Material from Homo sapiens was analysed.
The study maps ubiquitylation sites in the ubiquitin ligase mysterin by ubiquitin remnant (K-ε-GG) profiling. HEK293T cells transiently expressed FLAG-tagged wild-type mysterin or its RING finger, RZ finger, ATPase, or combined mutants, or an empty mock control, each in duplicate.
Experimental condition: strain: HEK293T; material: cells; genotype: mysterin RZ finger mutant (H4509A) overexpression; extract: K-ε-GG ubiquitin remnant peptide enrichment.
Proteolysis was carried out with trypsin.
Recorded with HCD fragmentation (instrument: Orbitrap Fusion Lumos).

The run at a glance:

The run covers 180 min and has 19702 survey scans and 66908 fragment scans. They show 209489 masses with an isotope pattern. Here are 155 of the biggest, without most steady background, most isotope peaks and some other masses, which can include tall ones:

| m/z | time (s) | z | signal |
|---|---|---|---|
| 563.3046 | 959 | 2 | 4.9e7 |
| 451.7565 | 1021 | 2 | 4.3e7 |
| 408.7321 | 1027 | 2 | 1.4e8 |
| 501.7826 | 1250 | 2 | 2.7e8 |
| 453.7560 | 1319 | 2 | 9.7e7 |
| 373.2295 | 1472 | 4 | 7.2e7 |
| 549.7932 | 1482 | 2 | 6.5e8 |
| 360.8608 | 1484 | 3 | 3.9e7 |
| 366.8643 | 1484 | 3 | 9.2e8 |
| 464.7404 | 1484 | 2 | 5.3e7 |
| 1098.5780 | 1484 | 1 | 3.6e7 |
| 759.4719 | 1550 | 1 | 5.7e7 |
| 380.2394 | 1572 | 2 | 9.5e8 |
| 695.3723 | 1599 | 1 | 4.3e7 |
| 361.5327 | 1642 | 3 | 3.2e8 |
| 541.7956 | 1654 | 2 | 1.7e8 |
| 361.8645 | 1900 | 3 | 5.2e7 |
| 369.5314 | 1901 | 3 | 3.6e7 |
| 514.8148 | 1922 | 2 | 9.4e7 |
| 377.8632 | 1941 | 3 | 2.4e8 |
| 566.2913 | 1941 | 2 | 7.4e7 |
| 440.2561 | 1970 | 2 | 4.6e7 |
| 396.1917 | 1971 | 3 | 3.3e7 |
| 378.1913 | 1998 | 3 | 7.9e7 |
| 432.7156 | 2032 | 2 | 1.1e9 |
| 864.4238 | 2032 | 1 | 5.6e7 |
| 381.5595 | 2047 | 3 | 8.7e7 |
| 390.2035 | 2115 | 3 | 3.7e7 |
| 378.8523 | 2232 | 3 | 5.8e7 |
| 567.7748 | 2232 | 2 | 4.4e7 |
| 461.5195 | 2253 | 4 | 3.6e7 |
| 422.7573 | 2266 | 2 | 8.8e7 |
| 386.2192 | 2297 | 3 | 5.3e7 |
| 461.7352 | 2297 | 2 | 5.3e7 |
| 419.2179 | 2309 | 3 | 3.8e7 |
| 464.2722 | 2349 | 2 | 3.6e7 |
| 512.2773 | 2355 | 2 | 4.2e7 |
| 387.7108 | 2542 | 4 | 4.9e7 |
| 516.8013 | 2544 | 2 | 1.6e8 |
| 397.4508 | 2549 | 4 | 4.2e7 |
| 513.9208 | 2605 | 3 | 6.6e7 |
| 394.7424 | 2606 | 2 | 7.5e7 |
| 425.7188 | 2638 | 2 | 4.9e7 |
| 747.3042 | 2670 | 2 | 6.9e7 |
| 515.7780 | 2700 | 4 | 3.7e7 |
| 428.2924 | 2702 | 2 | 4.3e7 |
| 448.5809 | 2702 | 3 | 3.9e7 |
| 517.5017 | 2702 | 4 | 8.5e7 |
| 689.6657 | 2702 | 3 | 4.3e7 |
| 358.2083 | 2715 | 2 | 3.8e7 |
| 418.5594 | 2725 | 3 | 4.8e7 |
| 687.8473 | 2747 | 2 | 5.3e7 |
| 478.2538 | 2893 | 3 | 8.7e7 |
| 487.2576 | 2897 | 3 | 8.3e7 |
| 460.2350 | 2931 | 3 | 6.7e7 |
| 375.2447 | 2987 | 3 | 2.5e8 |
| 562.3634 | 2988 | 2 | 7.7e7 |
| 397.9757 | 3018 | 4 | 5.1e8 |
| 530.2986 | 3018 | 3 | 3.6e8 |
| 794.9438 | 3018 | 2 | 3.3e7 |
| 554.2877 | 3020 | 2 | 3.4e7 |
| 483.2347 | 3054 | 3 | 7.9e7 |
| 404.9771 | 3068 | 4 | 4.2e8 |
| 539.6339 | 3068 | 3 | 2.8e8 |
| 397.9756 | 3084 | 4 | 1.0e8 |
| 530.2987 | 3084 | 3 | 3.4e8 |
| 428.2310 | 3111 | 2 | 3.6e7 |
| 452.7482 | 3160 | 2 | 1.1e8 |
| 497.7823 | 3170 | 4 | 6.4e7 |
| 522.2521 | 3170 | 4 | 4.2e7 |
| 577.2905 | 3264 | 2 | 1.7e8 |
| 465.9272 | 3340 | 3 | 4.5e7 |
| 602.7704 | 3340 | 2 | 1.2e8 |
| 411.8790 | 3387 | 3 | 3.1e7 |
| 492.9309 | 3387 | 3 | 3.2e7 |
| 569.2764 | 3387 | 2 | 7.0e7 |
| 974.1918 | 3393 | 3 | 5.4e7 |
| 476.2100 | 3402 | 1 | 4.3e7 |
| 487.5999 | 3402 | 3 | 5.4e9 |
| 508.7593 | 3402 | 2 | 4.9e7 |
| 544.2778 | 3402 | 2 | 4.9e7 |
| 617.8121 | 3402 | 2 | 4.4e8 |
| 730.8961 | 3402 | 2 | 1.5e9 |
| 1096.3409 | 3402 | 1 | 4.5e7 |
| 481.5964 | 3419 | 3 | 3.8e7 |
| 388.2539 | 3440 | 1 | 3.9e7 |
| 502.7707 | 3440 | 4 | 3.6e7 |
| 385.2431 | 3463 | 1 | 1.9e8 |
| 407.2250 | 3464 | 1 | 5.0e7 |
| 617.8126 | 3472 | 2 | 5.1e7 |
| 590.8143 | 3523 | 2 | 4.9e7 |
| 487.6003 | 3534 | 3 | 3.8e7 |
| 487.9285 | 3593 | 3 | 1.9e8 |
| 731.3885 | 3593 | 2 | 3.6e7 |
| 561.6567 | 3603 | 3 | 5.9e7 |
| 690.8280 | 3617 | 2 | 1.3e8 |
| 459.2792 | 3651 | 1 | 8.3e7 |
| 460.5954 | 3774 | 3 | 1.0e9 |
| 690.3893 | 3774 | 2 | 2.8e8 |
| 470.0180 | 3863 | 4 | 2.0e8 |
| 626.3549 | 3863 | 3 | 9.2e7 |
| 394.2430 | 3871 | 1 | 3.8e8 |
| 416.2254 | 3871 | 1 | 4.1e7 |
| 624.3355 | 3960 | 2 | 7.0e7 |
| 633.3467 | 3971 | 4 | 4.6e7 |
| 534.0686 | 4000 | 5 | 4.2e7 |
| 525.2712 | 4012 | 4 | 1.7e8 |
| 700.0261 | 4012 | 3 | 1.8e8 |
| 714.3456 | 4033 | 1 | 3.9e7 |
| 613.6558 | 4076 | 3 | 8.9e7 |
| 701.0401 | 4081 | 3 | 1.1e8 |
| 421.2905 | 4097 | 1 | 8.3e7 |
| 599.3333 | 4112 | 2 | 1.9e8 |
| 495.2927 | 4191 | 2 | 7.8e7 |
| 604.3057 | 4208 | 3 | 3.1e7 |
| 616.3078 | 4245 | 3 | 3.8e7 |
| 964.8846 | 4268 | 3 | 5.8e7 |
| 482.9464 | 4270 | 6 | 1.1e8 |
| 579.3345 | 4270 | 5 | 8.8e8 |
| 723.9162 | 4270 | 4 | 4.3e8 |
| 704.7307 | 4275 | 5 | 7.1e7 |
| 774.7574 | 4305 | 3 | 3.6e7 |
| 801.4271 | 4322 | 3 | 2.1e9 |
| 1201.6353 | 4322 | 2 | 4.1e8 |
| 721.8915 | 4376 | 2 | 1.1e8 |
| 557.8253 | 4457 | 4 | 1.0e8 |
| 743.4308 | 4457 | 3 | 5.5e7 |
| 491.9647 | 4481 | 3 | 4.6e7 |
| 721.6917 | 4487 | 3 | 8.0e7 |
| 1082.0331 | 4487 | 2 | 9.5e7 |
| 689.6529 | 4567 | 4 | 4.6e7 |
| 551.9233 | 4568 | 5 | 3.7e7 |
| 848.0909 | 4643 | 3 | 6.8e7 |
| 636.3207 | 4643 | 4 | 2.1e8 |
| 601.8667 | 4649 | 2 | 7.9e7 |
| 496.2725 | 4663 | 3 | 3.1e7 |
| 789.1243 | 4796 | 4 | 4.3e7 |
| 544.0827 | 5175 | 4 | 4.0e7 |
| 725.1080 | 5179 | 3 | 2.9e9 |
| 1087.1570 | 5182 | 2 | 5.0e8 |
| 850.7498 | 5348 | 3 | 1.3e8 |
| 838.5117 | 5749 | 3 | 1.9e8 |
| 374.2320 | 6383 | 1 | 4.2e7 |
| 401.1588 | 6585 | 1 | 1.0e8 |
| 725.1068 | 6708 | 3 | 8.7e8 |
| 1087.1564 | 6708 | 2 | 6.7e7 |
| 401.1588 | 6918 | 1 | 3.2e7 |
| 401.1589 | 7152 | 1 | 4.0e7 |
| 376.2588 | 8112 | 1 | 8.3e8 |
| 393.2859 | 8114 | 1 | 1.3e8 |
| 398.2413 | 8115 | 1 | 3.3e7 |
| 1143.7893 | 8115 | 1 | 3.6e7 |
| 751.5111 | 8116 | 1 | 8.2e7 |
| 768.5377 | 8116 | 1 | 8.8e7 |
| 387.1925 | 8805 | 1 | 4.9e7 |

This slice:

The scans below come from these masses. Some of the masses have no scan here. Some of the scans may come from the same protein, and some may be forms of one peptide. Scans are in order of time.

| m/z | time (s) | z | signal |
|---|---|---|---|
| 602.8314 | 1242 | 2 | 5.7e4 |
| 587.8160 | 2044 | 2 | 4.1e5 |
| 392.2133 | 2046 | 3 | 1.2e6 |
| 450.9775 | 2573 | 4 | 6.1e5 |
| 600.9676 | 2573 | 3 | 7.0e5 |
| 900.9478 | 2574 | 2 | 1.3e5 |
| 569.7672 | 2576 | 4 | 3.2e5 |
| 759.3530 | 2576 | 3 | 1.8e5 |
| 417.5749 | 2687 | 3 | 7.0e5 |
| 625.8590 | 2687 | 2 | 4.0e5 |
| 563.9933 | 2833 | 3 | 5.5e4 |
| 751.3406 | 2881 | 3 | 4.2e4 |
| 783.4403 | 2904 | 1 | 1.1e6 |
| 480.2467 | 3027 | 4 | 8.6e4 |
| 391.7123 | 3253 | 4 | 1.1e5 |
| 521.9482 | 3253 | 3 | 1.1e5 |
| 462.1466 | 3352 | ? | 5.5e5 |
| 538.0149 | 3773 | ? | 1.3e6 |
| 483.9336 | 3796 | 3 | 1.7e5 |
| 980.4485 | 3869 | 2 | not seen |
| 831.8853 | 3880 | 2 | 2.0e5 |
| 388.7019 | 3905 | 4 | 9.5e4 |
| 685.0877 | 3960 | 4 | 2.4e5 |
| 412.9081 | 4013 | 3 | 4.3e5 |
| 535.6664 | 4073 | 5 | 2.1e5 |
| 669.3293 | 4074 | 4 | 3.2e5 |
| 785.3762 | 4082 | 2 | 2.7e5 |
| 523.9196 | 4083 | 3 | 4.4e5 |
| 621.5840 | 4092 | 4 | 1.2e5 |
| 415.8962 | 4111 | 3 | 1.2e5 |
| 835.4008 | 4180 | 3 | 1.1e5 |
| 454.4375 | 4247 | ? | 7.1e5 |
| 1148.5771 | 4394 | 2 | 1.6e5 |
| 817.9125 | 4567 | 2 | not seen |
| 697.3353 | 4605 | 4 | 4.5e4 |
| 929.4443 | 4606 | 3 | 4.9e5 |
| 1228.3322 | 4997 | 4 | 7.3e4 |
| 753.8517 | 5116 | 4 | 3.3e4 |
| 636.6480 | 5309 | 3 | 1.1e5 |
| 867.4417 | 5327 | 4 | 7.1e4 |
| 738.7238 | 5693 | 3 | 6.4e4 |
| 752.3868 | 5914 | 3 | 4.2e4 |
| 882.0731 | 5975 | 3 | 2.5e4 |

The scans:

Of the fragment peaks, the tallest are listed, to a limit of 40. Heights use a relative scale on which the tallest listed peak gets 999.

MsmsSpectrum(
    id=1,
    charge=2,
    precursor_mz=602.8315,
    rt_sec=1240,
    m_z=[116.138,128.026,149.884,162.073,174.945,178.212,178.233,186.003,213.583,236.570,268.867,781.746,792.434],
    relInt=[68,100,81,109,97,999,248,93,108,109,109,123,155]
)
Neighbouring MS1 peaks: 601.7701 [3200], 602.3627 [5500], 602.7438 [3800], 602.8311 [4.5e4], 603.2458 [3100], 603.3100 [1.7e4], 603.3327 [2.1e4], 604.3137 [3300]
First choice: VAELHK[GG]THR
Posterior probability: 60%
From: Band 4.1-like protein 2 (EPB41L2, O43491), if the peptide is right
Peak annotations:
b6	792.434

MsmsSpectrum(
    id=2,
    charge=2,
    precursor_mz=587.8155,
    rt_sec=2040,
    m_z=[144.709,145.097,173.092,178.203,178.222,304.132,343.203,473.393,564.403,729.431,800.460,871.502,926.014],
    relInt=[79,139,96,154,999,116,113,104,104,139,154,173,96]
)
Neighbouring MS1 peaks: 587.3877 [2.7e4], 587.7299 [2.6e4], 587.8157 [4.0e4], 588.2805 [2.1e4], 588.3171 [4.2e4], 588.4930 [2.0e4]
First choice: TAMAAAK[GG]APTK
Posterior probability: 85%
Runners-up: TAMAAAKAPTK[GG] (prob. 5%)
Same sequence; the site is what is uncertain.
From: Large ribosomal subunit protein eL24 (RPL24, P83731)
Peak annotations (best match):
a2	145.097
b2	173.092
b3	304.132
y6	729.431
y7	800.460
y8	871.502

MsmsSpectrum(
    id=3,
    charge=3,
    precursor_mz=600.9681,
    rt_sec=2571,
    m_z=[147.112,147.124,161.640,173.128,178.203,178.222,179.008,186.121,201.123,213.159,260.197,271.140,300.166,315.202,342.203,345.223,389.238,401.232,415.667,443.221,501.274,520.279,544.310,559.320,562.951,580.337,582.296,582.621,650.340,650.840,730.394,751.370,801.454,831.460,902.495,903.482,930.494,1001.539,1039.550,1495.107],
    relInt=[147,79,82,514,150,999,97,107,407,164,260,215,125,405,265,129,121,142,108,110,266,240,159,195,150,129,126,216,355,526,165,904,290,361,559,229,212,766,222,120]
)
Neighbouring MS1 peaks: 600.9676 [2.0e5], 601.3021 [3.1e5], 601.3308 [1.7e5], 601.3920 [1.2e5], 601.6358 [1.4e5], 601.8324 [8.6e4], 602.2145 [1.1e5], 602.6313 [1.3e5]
First choice: GK[GG]SDPYHATSGALSPAK
Posterior probability: 90%
From: Gap junction alpha-1 protein (GJA1, P17302)
Peak annotations:
y1	147.112
y2-NH3	201.123
b2	300.166
y3	315.202
y11++	520.279
y13++	650.340
y13++ 13C	650.840
y15++	751.370
y9	831.460
y10	902.495
y11	1039.550

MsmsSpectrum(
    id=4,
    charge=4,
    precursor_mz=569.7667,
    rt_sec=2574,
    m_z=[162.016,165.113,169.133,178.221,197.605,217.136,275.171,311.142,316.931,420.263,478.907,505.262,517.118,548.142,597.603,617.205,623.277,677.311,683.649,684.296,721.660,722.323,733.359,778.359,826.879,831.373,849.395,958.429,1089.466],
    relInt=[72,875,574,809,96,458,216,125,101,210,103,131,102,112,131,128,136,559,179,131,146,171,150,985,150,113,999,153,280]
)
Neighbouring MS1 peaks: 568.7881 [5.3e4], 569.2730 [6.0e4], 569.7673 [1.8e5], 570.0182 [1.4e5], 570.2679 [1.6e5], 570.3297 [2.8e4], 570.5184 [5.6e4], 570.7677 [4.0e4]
First choice: LMELHGEGSSSGK[GG]ATGDETGAK
Posterior probability: 90%
From: Small ribosomal subunit protein eS1 (RPS3A, P61247)
Peak annotations:
a2	217.136
y3	275.171
y5	505.262
y7	677.311
y21+++	721.660
y8	778.359
y17++	826.879
y9	849.395

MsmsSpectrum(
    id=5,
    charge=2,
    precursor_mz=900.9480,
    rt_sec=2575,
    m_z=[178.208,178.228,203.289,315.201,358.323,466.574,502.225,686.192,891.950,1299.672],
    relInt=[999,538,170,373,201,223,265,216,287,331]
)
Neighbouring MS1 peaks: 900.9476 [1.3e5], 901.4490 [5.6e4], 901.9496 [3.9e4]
First choice: GK[GG]SDPYHATSGALSPAK
Posterior probability: 60%
From: Gap junction alpha-1 protein (GJA1, P17302), if the peptide is right
Peak annotations:
y3	315.201
b4	502.225
parent-H2O++	891.950
y13	1299.672

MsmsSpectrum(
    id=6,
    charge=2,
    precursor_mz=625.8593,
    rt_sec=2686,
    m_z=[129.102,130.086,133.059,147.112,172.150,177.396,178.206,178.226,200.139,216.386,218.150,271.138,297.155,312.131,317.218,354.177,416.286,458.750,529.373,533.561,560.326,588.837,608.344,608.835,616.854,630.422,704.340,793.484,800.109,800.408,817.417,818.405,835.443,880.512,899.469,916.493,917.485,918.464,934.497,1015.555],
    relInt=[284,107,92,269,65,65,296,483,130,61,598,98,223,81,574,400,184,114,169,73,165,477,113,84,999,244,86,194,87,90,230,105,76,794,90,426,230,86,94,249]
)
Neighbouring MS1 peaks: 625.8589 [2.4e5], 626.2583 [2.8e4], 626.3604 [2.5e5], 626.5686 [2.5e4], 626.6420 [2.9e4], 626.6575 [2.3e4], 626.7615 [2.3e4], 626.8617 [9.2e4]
First choice: QK[GG]SYTLVVAK
Posterior probability: 99%
From: Band 4.1-like protein 2 (EPB41L2, O43491)
Peak annotations:
y1-H2O	129.102
y1-NH3	130.086
y1	147.112
y2-H2O	200.139
y2	218.150
y3	317.218
b2-NH3	354.177
y4	416.286
b7-H2O++	458.750
y5	529.373
parent-H2O++	616.854
y6	630.422
b5-H2O	704.340
y7	793.484
b6-H2O	817.417
b6-NH3	818.405
y8	880.512
b7-H2O	916.493
b7	934.497
b8-H2O	1015.555

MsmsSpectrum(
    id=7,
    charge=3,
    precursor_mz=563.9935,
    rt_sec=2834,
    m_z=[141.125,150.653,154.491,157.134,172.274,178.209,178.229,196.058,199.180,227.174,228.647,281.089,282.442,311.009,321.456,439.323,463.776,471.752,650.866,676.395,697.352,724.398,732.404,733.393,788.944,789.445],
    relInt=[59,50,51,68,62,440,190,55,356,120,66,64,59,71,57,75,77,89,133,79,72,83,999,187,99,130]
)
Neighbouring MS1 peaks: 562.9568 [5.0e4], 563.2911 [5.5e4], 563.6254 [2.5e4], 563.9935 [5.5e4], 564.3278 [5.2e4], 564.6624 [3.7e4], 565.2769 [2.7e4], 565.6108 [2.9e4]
First choice: LLYNRPGTVSSLK[GG]K
Posterior probability: 70%
Runners-up: LLYNRPGTVSSLKK[GG] (prob. 20%)
Same sequence; the site is what is uncertain.
From: Protein DEK (DEK, P35659)
Peak annotations (best match):
a2	199.180
b2	227.174
y11++	650.866
y5	676.395
y12++	732.404
y13++	788.944
y13++ 13C	789.445

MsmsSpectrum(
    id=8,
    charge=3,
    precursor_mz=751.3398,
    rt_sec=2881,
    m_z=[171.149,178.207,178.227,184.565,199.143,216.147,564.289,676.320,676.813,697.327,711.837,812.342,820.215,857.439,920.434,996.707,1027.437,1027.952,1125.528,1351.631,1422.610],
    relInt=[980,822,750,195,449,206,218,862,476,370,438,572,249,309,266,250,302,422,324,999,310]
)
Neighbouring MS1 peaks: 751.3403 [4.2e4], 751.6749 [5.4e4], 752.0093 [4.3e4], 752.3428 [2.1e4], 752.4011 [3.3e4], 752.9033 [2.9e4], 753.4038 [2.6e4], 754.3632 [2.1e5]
First choice: VVTDDDGQAPEAK[GG]DGSSFSGR
Posterior probability: 90%
From: Adipocyte plasma membrane-associated protein (APMAP, Q9HDC9)
Peak annotations:
a2	171.149
b2	199.143
y12++	676.320
y7	697.327
y13++	711.837
y8	812.342
y19++	1027.437
y10	1125.528
y12	1351.631

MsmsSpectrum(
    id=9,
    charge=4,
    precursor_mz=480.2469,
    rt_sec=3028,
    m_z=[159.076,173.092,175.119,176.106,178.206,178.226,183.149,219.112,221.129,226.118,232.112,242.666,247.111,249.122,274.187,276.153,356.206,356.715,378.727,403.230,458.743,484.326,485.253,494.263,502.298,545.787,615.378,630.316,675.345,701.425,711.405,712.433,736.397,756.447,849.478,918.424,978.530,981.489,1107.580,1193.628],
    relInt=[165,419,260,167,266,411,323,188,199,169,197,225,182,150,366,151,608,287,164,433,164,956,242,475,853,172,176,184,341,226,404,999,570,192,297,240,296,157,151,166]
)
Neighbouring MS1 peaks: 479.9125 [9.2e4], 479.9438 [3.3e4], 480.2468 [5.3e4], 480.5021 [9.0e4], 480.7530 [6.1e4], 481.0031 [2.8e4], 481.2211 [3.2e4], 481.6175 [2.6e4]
First choice: none found

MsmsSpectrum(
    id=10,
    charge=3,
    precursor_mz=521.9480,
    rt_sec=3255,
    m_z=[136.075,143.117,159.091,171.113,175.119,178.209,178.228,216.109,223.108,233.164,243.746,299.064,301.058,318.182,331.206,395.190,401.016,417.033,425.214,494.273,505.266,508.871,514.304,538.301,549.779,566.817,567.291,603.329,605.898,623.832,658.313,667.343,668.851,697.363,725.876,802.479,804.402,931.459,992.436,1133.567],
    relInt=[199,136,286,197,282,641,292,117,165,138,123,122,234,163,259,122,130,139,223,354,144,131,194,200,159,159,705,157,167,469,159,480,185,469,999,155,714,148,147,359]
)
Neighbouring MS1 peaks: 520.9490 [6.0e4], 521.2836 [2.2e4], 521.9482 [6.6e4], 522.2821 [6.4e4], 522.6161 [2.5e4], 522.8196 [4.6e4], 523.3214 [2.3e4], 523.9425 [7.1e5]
First choice: LGFISK[GG]HELYSR
Posterior probability: 99%
From: General vesicular transport factor p115 (USO1, O60763)
Peak annotations:
imm(Y)	136.075
a2	143.117
b2	171.113
y1	175.119
b3	318.182
y3	425.214
y4	538.301
y8++	567.291
y9++	623.832
y5	667.343
y10++	697.363
y11++	725.876
y6	804.402
y8	1133.567

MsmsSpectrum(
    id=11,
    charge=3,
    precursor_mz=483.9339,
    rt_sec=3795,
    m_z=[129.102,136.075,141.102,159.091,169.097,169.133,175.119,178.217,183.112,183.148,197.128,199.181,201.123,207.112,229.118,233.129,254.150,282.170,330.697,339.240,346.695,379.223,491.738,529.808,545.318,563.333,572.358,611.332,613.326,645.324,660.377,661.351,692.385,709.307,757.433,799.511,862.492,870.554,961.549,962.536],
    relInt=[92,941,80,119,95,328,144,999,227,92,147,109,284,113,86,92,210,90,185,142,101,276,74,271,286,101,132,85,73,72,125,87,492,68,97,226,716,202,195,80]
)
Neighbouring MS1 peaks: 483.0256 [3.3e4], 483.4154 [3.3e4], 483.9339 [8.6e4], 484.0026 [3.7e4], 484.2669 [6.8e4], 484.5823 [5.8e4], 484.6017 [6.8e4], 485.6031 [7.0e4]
First choice: EVYPVGIFQK[GG]R
Posterior probability: 99%
From: Mitotic spindle assembly checkpoint protein MAD2B (MAD2L2, Q9UI95)
Peak annotations:
imm(Y)	136.075
PV-CO internal	169.133
y1	175.119
PV internal	197.128
a2	201.123
b2	229.118
PVG internal	254.150
y4++	346.695
y8++	529.808
y3	545.318
y9++	611.332
b6	645.324
y4	692.385
y6	862.492
y7	961.549

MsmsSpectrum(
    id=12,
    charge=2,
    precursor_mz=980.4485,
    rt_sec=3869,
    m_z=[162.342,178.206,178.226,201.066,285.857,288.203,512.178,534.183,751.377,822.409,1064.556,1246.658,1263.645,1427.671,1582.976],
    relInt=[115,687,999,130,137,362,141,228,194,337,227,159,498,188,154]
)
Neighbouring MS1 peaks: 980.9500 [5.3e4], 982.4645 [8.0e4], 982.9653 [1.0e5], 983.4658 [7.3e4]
First choice: [Acetyl]-M[Oxidation]ESGAYGAAK[GG]AGGSFDLR
Posterior probability: 90%
From: Synaptogyrin-2 (SYNGR2, O43760)
Peak annotations:
y2	288.203
b5	534.183
y7	751.377
y8	822.409
y9	1064.556
y12	1263.645

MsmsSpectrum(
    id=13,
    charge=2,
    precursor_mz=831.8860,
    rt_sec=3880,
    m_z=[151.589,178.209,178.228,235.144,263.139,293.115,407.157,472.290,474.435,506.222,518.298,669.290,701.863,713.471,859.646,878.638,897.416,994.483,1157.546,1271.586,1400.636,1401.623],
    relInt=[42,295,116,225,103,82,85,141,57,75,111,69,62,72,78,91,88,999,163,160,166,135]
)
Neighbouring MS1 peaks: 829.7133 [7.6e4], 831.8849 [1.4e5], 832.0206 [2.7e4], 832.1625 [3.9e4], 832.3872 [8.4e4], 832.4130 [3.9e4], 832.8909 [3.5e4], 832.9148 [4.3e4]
First choice: VYENYPTYDLTER
Posterior probability: 99%
From: Protein DEK (DEK, P35659)
Peak annotations:
a2	235.144
b2	263.139
YE internal	293.115
YEN internal	407.157
b4	506.222
y4	518.298
b5	669.290
y7	897.416
y8	994.483
y9	1157.546
y10	1271.586
y11	1400.636

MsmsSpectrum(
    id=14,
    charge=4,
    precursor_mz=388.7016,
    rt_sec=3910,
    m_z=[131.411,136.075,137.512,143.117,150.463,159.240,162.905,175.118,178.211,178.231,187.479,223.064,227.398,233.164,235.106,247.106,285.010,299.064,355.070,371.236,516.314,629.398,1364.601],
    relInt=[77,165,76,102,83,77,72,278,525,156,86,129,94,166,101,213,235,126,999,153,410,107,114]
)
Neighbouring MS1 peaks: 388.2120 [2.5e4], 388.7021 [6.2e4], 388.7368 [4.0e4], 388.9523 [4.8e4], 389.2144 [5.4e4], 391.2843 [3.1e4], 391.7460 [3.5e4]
First choice: no reliable match

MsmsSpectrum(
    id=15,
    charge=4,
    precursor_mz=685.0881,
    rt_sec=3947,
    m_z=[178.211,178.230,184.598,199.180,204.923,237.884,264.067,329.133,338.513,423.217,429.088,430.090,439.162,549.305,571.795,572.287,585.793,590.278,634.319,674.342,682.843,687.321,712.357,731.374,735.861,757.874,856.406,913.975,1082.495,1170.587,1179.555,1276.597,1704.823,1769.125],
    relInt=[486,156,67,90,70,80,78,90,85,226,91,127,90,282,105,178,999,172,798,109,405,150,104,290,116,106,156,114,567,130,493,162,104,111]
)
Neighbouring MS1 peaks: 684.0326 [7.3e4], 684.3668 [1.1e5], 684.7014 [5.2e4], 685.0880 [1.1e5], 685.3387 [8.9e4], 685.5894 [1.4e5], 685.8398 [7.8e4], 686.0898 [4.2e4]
First choice: K[GG]QENKDEALPPPPPPEFC[Carbamidomethyl]PAFSK
Posterior probability: 75%
Runners-up: KQENK[GG]DEALPPPPPPEFC[Carbamidomethyl]PAFSK (prob. 10%)
Same sequence; the site is what is uncertain.
From: E3 ubiquitin-protein ligase UBR1 (UBR1, Q8IWV7)
Peak annotations (best match):
b10+++	423.217
y5	549.305
b9++	585.793
y10++	590.278
b10++	634.319
b11-NH3++	674.342
b11++	682.843
b12++	731.374
y13++	735.861
y7	856.406
y9	1082.495
b9	1170.587
y10	1179.555
y11	1276.597

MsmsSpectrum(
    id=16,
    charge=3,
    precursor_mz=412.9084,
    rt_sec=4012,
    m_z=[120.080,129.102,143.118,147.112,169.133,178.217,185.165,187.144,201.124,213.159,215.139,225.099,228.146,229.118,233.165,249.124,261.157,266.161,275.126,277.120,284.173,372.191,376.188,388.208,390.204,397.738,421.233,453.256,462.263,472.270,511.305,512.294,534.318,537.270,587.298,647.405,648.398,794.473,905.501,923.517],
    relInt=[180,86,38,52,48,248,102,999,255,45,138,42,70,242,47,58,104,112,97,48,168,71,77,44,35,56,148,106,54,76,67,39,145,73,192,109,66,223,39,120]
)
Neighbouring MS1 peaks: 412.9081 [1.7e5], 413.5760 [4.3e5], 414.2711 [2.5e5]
First choice: unidentified

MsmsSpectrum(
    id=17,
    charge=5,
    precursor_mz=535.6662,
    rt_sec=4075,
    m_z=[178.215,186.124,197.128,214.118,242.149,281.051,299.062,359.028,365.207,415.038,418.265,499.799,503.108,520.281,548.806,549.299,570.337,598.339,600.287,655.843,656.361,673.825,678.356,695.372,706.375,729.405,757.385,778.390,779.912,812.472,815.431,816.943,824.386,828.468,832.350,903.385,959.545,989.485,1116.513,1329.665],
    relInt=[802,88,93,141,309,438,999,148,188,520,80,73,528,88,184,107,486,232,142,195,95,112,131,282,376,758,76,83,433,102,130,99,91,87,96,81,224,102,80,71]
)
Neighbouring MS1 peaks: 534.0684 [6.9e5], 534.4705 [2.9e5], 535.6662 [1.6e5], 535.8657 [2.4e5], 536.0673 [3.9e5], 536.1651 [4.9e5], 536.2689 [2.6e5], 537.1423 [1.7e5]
First choice: VNESSHYDLAFTDVHFK[GG]PGQIR
Posterior probability: 90%
From: Tripeptidyl-peptidase 2 (TPP2, P29144)
Peak annotations:
a2	186.124
b2	214.118
y12+++	520.281
y8++	548.806
y5	570.337
y9++	598.339
y11++	706.375
y12++	779.912
y6	812.472
y13++	815.431
y7	959.545

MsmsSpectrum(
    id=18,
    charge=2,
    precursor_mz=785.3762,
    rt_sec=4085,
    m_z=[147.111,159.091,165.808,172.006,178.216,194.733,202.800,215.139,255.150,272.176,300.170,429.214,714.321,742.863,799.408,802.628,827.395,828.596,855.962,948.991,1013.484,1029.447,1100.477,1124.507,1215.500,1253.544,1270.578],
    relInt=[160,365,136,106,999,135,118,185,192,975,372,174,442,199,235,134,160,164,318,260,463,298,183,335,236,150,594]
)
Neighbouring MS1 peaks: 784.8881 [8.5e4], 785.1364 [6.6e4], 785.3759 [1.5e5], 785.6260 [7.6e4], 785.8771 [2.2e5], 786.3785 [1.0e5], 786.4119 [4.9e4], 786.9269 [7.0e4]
First choice: WIEQWIK[GG]DHNS
Posterior probability: 99%
From: Adenylate kinase isoenzyme 6 (AK6, Q9Y3D8)
Peak annotations:
imm(W)	159.091
a2	272.176
b2	300.170
b3	429.214
y5	714.321
y6	827.395
y7	1013.484
y8-NH3	1124.507
y9-NH3	1253.544
y9	1270.578

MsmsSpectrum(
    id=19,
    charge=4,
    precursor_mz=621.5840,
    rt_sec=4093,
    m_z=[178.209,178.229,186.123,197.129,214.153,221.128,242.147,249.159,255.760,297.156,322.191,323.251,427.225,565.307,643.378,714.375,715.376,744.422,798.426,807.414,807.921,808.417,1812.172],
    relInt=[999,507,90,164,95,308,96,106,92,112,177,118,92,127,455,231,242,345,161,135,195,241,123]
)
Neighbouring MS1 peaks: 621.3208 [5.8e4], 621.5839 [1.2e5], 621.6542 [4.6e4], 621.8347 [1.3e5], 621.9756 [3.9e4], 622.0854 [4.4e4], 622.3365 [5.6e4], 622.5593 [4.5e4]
First choice: QLEVVHTLDGK[GG]EYITPAQISK
Posterior probability: 60%
From: E3 UFM1-protein ligase 1 (UFL1, O94874), if the peptide is right
Peak annotations:
a2	214.153
b2	242.147
PAQ internal	297.156
y6++	322.191
y6	643.378
y7	744.422

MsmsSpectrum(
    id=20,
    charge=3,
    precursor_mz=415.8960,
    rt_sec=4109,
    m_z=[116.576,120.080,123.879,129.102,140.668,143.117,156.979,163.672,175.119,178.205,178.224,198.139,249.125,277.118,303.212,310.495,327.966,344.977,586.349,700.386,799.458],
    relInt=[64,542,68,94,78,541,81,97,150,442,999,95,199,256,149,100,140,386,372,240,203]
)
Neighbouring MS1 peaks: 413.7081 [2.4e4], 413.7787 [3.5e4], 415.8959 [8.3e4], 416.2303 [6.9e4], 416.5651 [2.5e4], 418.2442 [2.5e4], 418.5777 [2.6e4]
First choice: GLFEVNPWKR
Posterior probability: 99%
From: Adipocyte plasma membrane-associated protein (APMAP, Q9HDC9)
Peak annotations:
imm(F)	120.080
a2	143.117
y1	175.119
FE-CO internal	249.125
FE internal	277.118
y2	303.212
y4	586.349
y5	700.386
y6	799.458

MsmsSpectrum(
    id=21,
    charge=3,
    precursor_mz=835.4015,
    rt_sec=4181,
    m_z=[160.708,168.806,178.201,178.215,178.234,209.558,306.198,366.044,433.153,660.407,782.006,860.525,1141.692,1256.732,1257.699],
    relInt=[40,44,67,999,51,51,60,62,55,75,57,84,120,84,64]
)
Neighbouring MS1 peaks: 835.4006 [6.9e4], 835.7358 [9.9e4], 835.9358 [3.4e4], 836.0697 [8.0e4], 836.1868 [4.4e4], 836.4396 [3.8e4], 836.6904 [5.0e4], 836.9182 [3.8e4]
First choice: DSETVDEDEEVDPALTVGTIK[GG]K
Posterior probability: 60%
From: Protein RRP5 homolog (PDCD11, Q14690), if the peptide is right
Peak annotations:
b4	433.153
y5	660.407
y7	860.525
y10	1141.692
y11	1256.732

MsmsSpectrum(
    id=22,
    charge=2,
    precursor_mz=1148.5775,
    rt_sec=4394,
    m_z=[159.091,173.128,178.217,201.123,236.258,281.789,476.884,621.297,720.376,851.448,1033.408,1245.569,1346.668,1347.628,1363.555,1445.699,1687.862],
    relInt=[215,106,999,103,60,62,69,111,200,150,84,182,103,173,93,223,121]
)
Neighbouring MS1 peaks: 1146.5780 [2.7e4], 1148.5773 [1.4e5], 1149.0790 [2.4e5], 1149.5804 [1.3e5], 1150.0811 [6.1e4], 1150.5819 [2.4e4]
First choice: TVWSSGDDKEQLVK[GG]NTYVL
Posterior probability: 55%
From: Kunitz-type protease inhibitor 2 (SPINT2, O43291), if the peptide is right
Peak annotations:
imm(W)	159.091
a2	173.128
b2	201.123
K[GG]NTY internal	621.297
y6	851.448
b13	1445.699
b14	1687.862

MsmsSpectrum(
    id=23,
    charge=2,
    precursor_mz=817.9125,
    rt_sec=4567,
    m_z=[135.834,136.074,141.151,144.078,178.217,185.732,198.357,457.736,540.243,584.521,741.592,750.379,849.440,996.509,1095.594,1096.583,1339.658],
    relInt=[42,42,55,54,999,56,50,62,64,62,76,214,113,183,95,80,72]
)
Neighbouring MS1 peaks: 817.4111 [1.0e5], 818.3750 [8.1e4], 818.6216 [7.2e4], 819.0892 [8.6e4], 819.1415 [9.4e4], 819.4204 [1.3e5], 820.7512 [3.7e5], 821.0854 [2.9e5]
First choice: [Gln->pyro-Glu]-QDK[GG]AVFVPDIYSR
Posterior probability: 90%
From: E3 UFM1-protein ligase 1 (UFL1, O94874)
Peak annotations:
imm(Y)	136.074
b4	540.243
y6	750.379
y7	849.440
y8	996.509
y9	1095.594

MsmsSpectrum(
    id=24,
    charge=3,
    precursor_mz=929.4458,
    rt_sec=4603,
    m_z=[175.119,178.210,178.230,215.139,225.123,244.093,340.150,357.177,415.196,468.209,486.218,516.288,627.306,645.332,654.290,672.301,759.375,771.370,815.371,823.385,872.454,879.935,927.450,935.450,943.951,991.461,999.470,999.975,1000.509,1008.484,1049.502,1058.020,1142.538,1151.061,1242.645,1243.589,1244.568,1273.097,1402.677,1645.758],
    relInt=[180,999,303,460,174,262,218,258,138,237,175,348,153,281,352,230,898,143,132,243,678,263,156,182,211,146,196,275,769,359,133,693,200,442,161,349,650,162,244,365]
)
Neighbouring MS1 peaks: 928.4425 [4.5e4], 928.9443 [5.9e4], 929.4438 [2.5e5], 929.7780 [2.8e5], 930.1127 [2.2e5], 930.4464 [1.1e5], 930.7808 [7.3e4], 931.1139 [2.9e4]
First choice: ELDQWVEQLNEC[Carbamidomethyl]K[GG]QLNENQVR
Posterior probability: 99%
From: Serine/threonine-protein phosphatase 2A catalytic subunit beta isoform (PPP2CB, P62714)
Peak annotations:
y1	175.119
a2	215.139
b2-H2O	225.123
DQ internal	244.093
b3-H2O	340.150
LDQ internal	357.177
WVE internal	415.196
b4-H2O	468.209
b4	486.218
y4	516.288
y5	645.332
b5-H2O	654.290
b5	672.301
y6	759.375
b6	771.370
y12++	823.385
y7	872.454
y13++	879.935
y14-NH3++	935.450
y14++	943.951
y15-H2O++	999.470
y15-NH3++	999.975
y8	1000.509
y15++	1008.484
y16-NH3++	1049.502
y16++	1058.020
y17-NH3++	1142.538
y17++	1151.061
y9	1242.645
y10	1402.677
y12	1645.758

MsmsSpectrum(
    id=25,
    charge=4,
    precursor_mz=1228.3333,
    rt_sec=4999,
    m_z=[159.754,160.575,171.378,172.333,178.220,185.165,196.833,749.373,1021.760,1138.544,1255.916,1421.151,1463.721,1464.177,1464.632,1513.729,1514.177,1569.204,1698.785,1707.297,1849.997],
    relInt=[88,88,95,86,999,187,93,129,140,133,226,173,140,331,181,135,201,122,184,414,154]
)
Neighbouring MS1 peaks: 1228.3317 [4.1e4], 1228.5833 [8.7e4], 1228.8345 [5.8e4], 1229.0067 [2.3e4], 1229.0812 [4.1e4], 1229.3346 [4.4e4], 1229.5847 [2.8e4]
First choice: unidentified

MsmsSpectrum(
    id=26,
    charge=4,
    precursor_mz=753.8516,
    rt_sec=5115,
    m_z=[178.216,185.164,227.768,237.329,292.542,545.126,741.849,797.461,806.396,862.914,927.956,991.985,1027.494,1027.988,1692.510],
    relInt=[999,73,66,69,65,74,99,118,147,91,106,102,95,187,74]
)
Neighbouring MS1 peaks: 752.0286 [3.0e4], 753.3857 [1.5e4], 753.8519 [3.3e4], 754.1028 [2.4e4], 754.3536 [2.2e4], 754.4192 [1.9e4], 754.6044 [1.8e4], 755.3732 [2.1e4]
First choice: DALEC[Carbamidomethyl]LEQAEEIIQQEHSDK[GG]EEVR
Posterior probability: 60%
From: Interferon-induced protein with tetratricopeptide repeats 5 (IFIT5, Q13325), if the peptide is right
Peak annotations:
y12++	806.396
y15++	991.985
y16++	1027.494
y16++ 13C	1027.988

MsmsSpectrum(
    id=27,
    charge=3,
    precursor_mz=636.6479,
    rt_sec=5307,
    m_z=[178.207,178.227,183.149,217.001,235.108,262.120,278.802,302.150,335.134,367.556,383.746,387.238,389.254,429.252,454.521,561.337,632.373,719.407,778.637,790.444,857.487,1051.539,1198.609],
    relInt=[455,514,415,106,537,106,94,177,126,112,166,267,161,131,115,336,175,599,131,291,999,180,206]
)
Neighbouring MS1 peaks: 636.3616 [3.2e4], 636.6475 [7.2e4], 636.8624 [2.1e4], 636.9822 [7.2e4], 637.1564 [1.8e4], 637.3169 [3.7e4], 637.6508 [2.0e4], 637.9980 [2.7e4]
First choice: DFGNYLFNFASAATK[GG]K
Posterior probability: 85%
From: Synapse-associated protein 1 (SYAP1, Q96A49)
Peak annotations:
a2	235.108
GNY internal	335.134
y2	389.254
y4	561.337
y5	632.373
y6	719.407
y7	790.444

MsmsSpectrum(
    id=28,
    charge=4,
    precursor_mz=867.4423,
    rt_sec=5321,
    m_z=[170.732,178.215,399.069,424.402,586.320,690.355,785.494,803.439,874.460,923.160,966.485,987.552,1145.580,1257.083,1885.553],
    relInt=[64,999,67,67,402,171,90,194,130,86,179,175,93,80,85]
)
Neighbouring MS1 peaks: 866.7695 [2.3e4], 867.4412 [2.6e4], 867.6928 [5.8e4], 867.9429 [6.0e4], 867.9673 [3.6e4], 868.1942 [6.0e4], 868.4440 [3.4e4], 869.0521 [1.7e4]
First choice: KSEAAVPPWVDTNDEETIQQQILALSADK[GG]R
Posterior probability: 60%
From: Synapse-associated protein 1 (SYAP1, Q96A49), if the peptide is right
Peak annotations:
b6	586.320
y5	690.355
y6	803.439
y8	987.552

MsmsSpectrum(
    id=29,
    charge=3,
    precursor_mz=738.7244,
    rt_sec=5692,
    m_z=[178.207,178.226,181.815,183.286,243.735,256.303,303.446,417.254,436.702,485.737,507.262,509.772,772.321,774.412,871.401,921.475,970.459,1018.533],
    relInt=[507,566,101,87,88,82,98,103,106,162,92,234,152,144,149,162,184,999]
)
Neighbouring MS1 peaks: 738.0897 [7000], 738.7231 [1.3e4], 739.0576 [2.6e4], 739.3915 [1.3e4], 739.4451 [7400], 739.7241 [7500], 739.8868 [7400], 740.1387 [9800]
First choice: QQEWEAVVLIPFIDEK[GG]R
Posterior probability: 90%
From: 5'-3' exoribonuclease 1 (XRN1, Q8IZH2)
Peak annotations:
y2	417.254
y7++	509.772
b6	772.321
y5	774.412
b7	871.401
y6	921.475
b8	970.459
y7	1018.533

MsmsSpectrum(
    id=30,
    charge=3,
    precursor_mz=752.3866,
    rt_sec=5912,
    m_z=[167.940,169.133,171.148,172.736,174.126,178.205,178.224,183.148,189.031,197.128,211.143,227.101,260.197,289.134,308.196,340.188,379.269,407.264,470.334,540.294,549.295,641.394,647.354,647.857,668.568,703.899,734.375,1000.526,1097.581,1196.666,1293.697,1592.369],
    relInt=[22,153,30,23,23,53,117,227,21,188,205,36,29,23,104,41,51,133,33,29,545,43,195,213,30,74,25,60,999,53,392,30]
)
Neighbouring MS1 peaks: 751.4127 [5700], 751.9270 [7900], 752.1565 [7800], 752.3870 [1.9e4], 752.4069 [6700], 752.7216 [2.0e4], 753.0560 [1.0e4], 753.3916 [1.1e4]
First choice: AEKEM[Oxidation]KNNPVHLITEEDLK selected as M+1
Posterior probability: 55%
From: E3 UFM1-protein ligase 1 (UFL1, O94874), if the peptide is right
Peak annotations:
PV-CO internal	169.133
PV internal	197.128
y2	260.197
y9-H2O++	540.294
y9++	549.295
y11++	647.354
y11++ 13C	647.857
y9	1097.581
y11	1293.697

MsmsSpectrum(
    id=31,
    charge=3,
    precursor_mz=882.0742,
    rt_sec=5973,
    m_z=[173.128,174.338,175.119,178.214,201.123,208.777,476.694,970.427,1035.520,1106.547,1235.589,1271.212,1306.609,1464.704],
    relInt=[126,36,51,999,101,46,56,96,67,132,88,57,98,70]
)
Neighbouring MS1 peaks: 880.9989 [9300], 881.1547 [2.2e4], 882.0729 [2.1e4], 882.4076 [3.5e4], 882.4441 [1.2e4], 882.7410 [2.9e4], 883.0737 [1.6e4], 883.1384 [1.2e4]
First choice: SIEDFISC[Carbamidomethyl]LDSAAEAC[Carbamidomethyl]DIMVK[GG]R
Posterior probability: 90%
From: E3 UFM1-protein ligase 1 (UFL1, O94874)
Peak annotations:
a2	173.128
y1	175.119
b2	201.123
y16++	970.427
y7	1035.520
y8	1106.547
y9	1235.589
y10	1306.609
y12	1464.704

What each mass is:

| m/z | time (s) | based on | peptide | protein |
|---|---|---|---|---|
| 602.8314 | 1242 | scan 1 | VAELHK[GG]THR (uncertain) | EPB41L2, if the peptide is right |
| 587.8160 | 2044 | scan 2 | TAMAAAK[GG]APTK (site uncertain) | RPL24 |
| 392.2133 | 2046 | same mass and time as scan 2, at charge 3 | TAMAAAK[GG]APTK (site uncertain) | RPL24 |
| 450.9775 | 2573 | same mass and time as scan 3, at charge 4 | GK[GG]SDPYHATSGALSPAK | GJA1 |
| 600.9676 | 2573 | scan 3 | GK[GG]SDPYHATSGALSPAK | GJA1 |
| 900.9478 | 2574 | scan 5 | GK[GG]SDPYHATSGALSPAK (uncertain) | GJA1, if the peptide is right |
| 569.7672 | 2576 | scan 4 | LMELHGEGSSSGK[GG]ATGDETGAK | RPS3A |
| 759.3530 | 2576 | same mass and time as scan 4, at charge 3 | LMELHGEGSSSGK[GG]ATGDETGAK | RPS3A |
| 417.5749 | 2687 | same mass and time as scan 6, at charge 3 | QK[GG]SYTLVVAK | EPB41L2 |
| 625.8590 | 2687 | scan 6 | QK[GG]SYTLVVAK | EPB41L2 |
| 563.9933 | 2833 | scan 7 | LLYNRPGTVSSLK[GG]K (site uncertain) | DEK |
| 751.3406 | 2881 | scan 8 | VVTDDDGQAPEAK[GG]DGSSFSGR | APMAP |
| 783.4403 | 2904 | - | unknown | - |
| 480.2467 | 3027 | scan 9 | unknown | - |
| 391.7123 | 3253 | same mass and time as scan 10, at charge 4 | LGFISK[GG]HELYSR | USO1 |
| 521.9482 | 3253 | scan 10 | LGFISK[GG]HELYSR | USO1 |
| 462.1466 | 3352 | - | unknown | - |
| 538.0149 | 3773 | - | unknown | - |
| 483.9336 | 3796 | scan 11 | EVYPVGIFQK[GG]R | MAD2L2 |
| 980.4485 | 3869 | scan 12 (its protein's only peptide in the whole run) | [Acetyl]-M[Oxidation]ESGAYGAAK[GG]AGGSFDLR | SYNGR2 (rests on one peptide) |
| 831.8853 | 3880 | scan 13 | VYENYPTYDLTER | DEK |
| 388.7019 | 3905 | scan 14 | unknown | - |
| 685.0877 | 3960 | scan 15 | K[GG]QENKDEALPPPPPPEFC[Carbamidomethyl]PAFSK (site uncertain) | UBR1 |
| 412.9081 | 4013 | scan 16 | unknown | - |
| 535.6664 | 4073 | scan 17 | VNESSHYDLAFTDVHFK[GG]PGQIR | TPP2 |
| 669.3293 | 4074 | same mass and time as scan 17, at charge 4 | VNESSHYDLAFTDVHFK[GG]PGQIR | TPP2 |
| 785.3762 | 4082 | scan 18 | WIEQWIK[GG]DHNS | AK6 |
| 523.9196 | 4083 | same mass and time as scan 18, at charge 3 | WIEQWIK[GG]DHNS | AK6 |
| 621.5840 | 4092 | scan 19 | QLEVVHTLDGK[GG]EYITPAQISK (uncertain) | UFL1, if the peptide is right |
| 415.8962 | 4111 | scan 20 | GLFEVNPWKR | APMAP |
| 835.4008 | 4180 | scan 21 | DSETVDEDEEVDPALTVGTIK[GG]K (uncertain) | PDCD11, if the peptide is right |
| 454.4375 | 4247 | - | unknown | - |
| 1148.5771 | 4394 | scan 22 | TVWSSGDDKEQLVK[GG]NTYVL (uncertain) | SPINT2, if the peptide is right |
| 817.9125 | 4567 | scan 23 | [Gln->pyro-Glu]-QDK[GG]AVFVPDIYSR | UFL1 |
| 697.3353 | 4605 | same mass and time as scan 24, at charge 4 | ELDQWVEQLNEC[Carbamidomethyl]K[GG]QLNENQVR | PPP2CB |
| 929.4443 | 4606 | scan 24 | ELDQWVEQLNEC[Carbamidomethyl]K[GG]QLNENQVR | PPP2CB |
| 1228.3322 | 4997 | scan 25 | unknown | - |
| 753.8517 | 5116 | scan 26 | DALEC[Carbamidomethyl]LEQAEEIIQQEHSDK[GG]EEVR (uncertain) | IFIT5, if the peptide is right |
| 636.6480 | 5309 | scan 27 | DFGNYLFNFASAATK[GG]K | SYAP1 |
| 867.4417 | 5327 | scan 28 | KSEAAVPPWVDTNDEETIQQQILALSADK[GG]R (uncertain) | SYAP1, if the peptide is right |
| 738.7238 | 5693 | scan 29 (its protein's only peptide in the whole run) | QQEWEAVVLIPFIDEK[GG]R | XRN1 (rests on one peptide) |
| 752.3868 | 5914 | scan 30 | AEKEM[Oxidation]KNNPVHLITEEDLK selected as M+1 (uncertain) | UFL1, if the peptide is right |
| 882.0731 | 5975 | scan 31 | SIEDFISC[Carbamidomethyl]LDSAAEAC[Carbamidomethyl]DIMVK[GG]R | UFL1 |

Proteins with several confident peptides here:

- Scans 7 and 13: 2 peptides of Protein DEK (DEK, P35659). These scans cover residues 112-125 and 350-362 of its 375 residues.
- Scans 8 and 20: 2 peptides of Adipocyte plasma membrane-associated protein (APMAP, Q9HDC9). These scans cover residues 17-37 and 171-180 of its 416 residues.
- Scans 23 and 31: 2 peptides of E3 UFM1-protein ligase 1 (UFL1, O94874). These scans cover residues 239-251 and 634-655 of its 794 residues. Scans 19 and 30 may belong here too.